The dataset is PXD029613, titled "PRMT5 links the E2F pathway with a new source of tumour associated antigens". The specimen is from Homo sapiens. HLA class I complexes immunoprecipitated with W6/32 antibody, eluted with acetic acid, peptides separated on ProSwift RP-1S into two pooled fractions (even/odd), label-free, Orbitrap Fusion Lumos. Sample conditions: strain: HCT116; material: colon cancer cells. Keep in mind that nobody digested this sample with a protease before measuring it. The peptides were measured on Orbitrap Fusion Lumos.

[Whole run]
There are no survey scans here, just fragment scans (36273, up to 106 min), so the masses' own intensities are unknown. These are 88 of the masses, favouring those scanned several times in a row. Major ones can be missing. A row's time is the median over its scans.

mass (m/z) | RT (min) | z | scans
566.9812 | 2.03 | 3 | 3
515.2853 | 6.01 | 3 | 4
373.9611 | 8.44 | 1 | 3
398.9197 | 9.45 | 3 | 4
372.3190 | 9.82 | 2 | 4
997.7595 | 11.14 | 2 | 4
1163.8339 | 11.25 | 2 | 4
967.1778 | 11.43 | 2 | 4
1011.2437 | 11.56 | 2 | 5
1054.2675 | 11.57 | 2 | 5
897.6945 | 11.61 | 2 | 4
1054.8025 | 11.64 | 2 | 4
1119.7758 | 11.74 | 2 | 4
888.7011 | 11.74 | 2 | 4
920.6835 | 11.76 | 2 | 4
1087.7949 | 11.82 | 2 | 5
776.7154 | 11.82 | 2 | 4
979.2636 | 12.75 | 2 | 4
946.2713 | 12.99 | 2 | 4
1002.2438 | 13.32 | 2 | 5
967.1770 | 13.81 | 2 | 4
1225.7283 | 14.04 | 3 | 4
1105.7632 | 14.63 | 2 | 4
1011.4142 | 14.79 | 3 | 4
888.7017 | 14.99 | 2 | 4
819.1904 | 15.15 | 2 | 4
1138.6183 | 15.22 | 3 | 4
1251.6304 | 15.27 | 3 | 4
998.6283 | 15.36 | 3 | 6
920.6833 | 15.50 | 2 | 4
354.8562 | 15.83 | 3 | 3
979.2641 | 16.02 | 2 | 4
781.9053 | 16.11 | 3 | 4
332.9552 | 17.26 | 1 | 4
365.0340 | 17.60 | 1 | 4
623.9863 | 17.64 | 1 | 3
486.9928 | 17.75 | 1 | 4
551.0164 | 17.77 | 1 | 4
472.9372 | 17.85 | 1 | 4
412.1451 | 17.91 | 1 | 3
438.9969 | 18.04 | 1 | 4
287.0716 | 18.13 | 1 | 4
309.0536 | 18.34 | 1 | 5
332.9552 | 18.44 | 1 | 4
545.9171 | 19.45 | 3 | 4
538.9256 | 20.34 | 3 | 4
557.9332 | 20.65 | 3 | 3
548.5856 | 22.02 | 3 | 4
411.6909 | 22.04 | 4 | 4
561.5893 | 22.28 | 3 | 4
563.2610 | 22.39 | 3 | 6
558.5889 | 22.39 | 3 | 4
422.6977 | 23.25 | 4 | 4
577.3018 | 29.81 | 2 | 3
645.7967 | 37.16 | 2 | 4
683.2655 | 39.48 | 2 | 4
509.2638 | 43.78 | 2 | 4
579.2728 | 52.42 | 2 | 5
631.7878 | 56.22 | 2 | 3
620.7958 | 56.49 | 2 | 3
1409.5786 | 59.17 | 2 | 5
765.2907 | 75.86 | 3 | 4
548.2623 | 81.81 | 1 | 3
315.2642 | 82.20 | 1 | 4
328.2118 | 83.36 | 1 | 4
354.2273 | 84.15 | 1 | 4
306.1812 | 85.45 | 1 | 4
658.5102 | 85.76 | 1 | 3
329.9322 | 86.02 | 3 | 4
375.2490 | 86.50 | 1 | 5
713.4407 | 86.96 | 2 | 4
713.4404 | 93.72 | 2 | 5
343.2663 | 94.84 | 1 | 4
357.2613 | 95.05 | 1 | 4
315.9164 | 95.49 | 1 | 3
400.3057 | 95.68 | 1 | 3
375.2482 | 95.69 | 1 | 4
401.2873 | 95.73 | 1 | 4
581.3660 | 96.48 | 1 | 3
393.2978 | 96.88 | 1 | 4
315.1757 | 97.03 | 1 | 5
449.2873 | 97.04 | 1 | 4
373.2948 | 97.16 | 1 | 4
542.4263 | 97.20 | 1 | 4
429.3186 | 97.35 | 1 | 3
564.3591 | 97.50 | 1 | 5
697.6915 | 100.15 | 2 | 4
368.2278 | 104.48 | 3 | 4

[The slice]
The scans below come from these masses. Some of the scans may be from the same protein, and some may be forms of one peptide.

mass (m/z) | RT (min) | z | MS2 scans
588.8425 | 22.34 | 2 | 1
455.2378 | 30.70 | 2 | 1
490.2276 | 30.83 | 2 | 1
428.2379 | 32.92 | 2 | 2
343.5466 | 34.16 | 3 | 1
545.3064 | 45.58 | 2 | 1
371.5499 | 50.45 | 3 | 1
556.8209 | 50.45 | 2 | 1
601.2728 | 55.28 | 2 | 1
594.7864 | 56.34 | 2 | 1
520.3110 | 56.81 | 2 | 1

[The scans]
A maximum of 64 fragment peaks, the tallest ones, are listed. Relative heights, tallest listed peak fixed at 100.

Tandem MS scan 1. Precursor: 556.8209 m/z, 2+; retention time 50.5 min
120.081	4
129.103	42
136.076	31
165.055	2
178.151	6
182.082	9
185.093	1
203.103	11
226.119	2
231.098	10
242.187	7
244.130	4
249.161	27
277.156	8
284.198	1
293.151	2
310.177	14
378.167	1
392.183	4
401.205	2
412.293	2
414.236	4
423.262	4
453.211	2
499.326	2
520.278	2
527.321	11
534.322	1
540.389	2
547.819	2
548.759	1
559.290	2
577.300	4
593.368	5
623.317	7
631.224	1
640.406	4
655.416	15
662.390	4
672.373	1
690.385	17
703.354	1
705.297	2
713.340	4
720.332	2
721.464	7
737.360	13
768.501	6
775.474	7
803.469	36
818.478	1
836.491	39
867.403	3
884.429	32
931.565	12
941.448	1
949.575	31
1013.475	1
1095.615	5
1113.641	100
Best candidate: YLDKGILKY
Confidence: 99%
Explained peaks: 136.08 is immonium Y | 182.08 is y1 | 242.19 is int(LK) | 244.13 is int(DK) | 249.16 is a2 | 277.16 is b2 | 284.20 is int(GIL) | 293.15 is y2-NH3 | 310.18 is y2 | 392.18 is b3 | 412.29 is int(KGIL) | 414.24 is int(LDKG) | 423.26 is y3 | 520.28 is b4 | 547.82 is p-H2O(2+) | 559.29 is b5-H2O | 577.30 is b5 | 593.37 is y5 | 662.39 is a6 | 672.37 is b6-H2O | 690.39 is b6 | 721.46 is y6 | 775.47 is a7 | 803.47 is b7 | 818.48 is y7-H2O | 836.49 is y7 | 931.57 is b8 | 949.58 is y8
Likely also present: TEFNGIRDY, charge 2, m/z 557.76; its peaks: 231.10 is b2 | 378.17 is b3 | 453.21 is y3 | 623.32 is y5 | 737.36 is y6 | 884.43 is y7 | 1013.48 is y8

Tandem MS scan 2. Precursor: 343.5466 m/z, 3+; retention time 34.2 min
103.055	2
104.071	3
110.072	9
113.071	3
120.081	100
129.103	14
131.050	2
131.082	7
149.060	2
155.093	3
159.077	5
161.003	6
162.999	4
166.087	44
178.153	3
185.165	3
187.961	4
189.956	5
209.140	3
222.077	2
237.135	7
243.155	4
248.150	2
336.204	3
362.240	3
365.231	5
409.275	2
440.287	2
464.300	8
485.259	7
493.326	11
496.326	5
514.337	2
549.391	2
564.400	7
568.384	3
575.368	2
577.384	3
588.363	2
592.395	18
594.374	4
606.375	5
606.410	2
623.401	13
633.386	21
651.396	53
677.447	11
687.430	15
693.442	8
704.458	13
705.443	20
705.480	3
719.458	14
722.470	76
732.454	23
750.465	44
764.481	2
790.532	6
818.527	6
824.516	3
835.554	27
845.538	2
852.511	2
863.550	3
Best candidate: GTKKVHVIF
Confidence: 99%
Explained peaks: 110.07 is immonium H | 120.08 is immonium F | 131.08 is a2 | 159.08 is b2 | 166.09 is y1 | 209.14 is int(VH-CO) | 237.14 is int(VH) | 336.20 is int(VHV) | 365.23 is int(KVH) | 464.30 is int(KVHV) | 493.33 is int(KKVH) | 496.33 is b5-H2O | 514.34 is b5 | 623.40 is a6 | 633.39 is b6-H2O | 651.40 is b6 | 722.47 is a7 | 732.45 is b7-H2O | 750.47 is b7 | 835.55 is a8 | 845.54 is b8-H2O | 863.55 is b8

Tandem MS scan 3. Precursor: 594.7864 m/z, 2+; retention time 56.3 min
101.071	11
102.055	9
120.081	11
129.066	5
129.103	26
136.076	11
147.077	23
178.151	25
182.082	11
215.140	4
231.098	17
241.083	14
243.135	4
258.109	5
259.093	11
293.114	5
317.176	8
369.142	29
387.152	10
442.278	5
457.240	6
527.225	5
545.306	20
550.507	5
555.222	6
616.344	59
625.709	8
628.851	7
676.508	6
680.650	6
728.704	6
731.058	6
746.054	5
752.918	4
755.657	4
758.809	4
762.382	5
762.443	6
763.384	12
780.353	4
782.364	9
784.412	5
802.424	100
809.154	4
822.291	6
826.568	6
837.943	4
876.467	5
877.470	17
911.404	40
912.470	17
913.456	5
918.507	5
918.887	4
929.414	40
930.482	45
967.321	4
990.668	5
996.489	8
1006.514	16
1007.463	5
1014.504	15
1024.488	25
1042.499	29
Best candidate: EEQWAREIGA
Confidence: 99%
Explained peaks: 101.07 is immonium Q | 102.06 is a1 | 129.07 is y2-H2O | 147.08 is y2 | 215.14 is int(EI-CO) | 231.10 is a2 | 241.08 is b2-H2O | 243.14 is int(EI) | 258.11 is int(EQ) | 259.09 is b2 | 369.14 is b3-H2O | 387.15 is b3 | 545.31 is y5 | 555.22 is b4-H2O | 616.34 is y6 | 782.36 is b6-H2O | 784.41 is y7-H2O | 802.42 is y7 | 911.40 is b7-H2O | 912.47 is y8-H2O | 913.46 is y8-NH3 | 929.41 is b7 | 930.48 is y8 | 1014.50 is a8 | 1024.49 is b8-H2O | 1042.50 is b8

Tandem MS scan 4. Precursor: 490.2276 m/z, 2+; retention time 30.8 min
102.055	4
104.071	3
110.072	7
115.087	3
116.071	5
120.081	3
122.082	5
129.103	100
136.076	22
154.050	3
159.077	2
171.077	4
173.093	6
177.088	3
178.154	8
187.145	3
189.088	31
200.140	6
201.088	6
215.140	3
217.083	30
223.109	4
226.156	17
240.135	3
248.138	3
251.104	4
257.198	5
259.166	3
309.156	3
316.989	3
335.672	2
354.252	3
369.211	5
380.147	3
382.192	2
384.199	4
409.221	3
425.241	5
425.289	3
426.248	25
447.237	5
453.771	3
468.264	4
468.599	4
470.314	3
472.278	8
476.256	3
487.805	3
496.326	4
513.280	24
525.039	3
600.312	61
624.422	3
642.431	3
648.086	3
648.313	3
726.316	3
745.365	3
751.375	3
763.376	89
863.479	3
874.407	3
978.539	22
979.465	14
Best candidate: SEYSSPGRP
Confidence: 99%
Explained peaks: 102.06 is immonium E | 116.07 is y1 | 136.08 is immonium Y | 189.09 is a2 | 217.08 is b2 | 223.11 is int(YS-CO) | 248.14 is y5-H2O(2+) | 251.10 is int(YS) | 380.15 is b3 | 382.19 is y7(2+) | 409.22 is y4-NH3 | 426.25 is y4 | 513.28 is y5 | 600.31 is y6 | 745.37 is y7-H2O | 763.38 is y7 | 874.41 is y8-H2O

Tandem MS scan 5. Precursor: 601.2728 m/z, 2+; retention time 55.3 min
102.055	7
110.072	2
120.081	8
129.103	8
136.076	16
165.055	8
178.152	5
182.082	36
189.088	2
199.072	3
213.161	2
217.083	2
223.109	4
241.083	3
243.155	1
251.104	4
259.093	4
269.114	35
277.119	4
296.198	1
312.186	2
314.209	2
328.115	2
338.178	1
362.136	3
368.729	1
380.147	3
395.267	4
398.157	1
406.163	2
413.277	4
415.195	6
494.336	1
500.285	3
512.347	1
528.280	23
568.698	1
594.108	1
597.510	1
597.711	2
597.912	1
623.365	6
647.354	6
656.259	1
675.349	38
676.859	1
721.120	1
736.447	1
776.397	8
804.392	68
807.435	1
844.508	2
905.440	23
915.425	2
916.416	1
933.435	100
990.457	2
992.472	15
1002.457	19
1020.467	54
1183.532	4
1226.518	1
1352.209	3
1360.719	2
Best candidate: REEIFEESY
Confidence: 99%
Explained peaks: 102.06 is immonium E | 120.08 is immonium F | 136.08 is immonium Y | 182.08 is y1 | 189.09 is int(ES-CO) | 199.07 is int(ES-H2O) | 217.08 is int(ES) | 241.08 is int(EE-H2O) | 251.10 is y2-H2O | 259.09 is int(EE) | 269.11 is y2 | 277.12 is int(FE) | 338.18 is b5(2+) | 380.15 is y3-H2O | 398.16 is y3 | 406.16 is int(FEE) | 415.20 is b3 | 500.29 is a4 | 528.28 is b4 | 647.35 is a5 | 656.26 is y5-H2O | 675.35 is b5 | 776.40 is a6 | 804.39 is b6 | 905.44 is a7 | 915.43 is b7-H2O | 916.42 is b7-NH3 | 933.44 is b7 | 992.47 is a8 | 1002.46 is b8-H2O | 1020.47 is b8

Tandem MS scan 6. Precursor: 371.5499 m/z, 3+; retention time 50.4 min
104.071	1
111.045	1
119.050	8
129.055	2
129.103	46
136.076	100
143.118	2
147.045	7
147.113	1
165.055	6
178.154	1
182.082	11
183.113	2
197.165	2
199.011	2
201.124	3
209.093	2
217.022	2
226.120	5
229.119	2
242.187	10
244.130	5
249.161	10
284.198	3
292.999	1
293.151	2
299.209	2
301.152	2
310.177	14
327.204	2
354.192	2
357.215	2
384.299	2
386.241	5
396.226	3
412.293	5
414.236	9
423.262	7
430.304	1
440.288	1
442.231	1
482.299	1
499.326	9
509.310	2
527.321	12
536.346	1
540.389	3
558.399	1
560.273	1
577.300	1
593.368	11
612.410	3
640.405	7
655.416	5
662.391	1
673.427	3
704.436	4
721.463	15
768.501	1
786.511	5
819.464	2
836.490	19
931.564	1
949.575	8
The same neutral mass as scan 1, at another charge and at about the same time. The peaks in common include scan 1's b8, y1, y2, y3, y5, y6, y7 and y8.
Best candidate: YLDKGILKY
Confidence: 99%
Explained peaks: 136.08 is immonium Y | 182.08 is y1 | 201.12 is int(LD-CO) | 229.12 is int(LD) | 242.19 is int(LK) | 244.13 is int(DK) | 249.16 is a2 | 284.20 is int(GIL) | 293.15 is y2-NH3 | 299.21 is int(KGI) | 301.15 is int(DKG) | 310.18 is y2 | 357.22 is int(LDK) | 412.29 is int(KGIL) | 414.24 is int(LDKG) | 423.26 is y3 | 536.35 is y4 | 560.27 is b5-NH3 | 577.30 is b5 | 593.37 is y5 | 704.44 is y6-NH3 | 721.46 is y6 | 819.46 is y7-NH3 | 836.49 is y7 | 931.56 is b8 | 949.58 is y8

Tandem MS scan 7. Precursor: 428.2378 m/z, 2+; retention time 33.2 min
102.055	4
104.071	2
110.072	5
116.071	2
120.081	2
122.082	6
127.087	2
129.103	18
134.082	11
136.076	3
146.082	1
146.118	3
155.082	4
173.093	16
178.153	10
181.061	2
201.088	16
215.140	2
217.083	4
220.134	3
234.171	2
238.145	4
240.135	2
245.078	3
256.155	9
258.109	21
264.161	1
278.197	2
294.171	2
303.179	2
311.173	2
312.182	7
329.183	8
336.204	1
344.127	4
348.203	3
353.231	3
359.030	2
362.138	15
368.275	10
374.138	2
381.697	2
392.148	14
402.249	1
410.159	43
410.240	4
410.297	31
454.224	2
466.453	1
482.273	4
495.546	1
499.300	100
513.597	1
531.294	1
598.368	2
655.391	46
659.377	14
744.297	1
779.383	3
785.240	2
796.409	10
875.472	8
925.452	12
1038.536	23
Best candidate: AEGVPVRGA
Confidence: 99%
Explained peaks: 102.06 is immonium E | 173.09 is a2 | 201.09 is b2 | 258.11 is b3 | 303.18 is y3 | 353.23 is int(PVR) | 402.25 is y4 | 482.27 is y5-NH3 | 499.30 is y5 | 598.37 is y6 | 655.39 is y7

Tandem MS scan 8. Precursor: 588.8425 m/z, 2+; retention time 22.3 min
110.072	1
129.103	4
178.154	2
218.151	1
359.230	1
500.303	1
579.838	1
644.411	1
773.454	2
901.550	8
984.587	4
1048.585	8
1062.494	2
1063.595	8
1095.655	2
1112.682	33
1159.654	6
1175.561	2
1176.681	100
Best candidate: KM(ox)KEKVERI
Confidence: 90%
Explained peaks: 579.84 is p-H2O(2+) | 644.41 is y5 | 773.45 is y6 | 901.55 is y7 | 984.59 is y8-CH4SO | 1048.59 is y8 | 1176.68 is p

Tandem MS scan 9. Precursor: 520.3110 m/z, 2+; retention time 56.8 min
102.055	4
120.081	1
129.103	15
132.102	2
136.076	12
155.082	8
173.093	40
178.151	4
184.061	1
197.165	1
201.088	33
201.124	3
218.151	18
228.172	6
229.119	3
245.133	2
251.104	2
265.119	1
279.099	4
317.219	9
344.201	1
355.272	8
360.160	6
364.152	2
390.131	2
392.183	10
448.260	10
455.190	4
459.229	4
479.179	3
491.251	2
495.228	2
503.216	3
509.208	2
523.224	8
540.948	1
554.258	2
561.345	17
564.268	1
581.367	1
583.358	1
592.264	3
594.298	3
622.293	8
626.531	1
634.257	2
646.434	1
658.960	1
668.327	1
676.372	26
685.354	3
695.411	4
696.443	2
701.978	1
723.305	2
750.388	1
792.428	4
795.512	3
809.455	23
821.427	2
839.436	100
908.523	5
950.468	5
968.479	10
Best candidate: KLLPENNVL
Confidence: 90%
Explained peaks: 102.06 is immonium E | 132.10 is y1 | 218.15 is b4-NH3(2+) | 355.27 is b3 | 581.37 is b5 | 668.33 is y6-NH3 | 685.35 is y6 | 695.41 is b6 | 792.43 is b7-NH3 | 809.46 is b7 | 908.52 is b8
Likely also present: AEYDLMVKA, charge 2, m/z 520.26; its peaks: 201.09 is b2 | 317.22 is y3 | 364.15 is b3 | 448.26 is y4 | 479.18 is b4 | 561.35 is y5 | 592.26 is b5 | 676.37 is y6 | 723.31 is b6 | 839.44 is y7 | 950.47 is b8 | 968.48 is y8

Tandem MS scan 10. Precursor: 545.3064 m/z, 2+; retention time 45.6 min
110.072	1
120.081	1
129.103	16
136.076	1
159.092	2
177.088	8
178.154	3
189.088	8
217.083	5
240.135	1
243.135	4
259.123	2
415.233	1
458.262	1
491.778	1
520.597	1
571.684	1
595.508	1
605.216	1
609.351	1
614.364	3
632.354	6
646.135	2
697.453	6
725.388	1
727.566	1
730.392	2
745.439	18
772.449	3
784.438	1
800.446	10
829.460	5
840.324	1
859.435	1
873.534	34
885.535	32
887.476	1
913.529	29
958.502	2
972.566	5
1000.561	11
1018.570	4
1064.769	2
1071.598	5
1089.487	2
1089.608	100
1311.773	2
Best candidate: SEKLRWISA
Confidence: 99%
Explained peaks: 159.09 is immonium W | 177.09 is y2 | 189.09 is a2 | 217.08 is b2 | 458.26 is b4 | 491.78 is b8-H2O(2+) | 614.36 is b5 | 632.35 is y5 | 745.44 is y6 | 772.45 is a6 | 800.45 is b6 | 873.53 is y7 | 885.54 is a7 | 913.53 is b7 | 972.57 is a8 | 1000.56 is b8 | 1089.61 is p

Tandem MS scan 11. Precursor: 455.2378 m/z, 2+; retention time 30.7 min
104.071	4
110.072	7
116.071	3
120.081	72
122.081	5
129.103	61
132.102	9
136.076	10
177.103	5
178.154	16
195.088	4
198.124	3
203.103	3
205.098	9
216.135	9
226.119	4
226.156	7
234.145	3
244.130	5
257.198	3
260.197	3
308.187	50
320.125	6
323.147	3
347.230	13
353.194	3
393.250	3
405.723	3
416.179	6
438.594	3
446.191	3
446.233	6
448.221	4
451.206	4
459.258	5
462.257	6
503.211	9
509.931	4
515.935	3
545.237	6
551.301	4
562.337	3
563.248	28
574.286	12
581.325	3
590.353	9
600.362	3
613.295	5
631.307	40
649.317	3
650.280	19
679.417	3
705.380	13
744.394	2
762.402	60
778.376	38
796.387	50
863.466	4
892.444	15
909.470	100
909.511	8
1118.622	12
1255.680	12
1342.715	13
Best candidate: FGDKDSKL
Confidence: 99%
Explained peaks: 120.08 is immonium F | 132.10 is y1 | 177.10 is a2 | 205.10 is b2 | 260.20 is y2 | 320.13 is b3 | 347.23 is y3 | 353.19 is y6(2+) | 416.18 is int(GDKD) | 446.19 is int(DKDS) | 446.23 is p-H2O(2+) | 448.22 is b4 | 459.26 is int(KDSK) | 462.26 is y4 | 545.24 is b5-H2O | 563.25 is b5 | 590.35 is y5 | 650.28 is b6 | 705.38 is y6 | 744.39 is y7-H2O | 762.40 is y7 | 778.38 is b7 | 909.47 is p

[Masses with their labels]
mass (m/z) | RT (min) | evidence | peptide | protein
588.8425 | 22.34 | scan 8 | KM(ox)KEKVERI | CCT2
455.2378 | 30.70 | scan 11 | FGDKDSKL | KAT6A
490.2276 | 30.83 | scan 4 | SEYSSPGRP | SMURF2
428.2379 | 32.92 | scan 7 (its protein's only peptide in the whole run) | AEGVPVRGA | YIF1B (rests on one peptide)
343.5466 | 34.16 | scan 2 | GTKKVHVIF | CALR
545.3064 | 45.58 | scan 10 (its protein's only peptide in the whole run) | SEKLRWISA | ARHGEF5 (rests on one peptide)
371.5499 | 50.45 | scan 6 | YLDKGILKY | OSBPL3
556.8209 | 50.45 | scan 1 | YLDKGILKY | OSBPL3
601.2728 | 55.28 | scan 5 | REEIFEESY | SMURF2 (or a close relative)
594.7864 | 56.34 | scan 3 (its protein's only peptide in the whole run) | EEQWAREIGA | BBC3 (rests on one peptide)
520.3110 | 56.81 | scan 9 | KLLPENNVL | TP53

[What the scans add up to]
- Scans 4 and 5: 2 peptides of E3 ubiquitin-protein ligase SMURF2 (SMURF2, Q9HAU4). These scans cover residues 193-201 and 399-407 of its 748 residues. 1 of the peptides could also come from a close relative.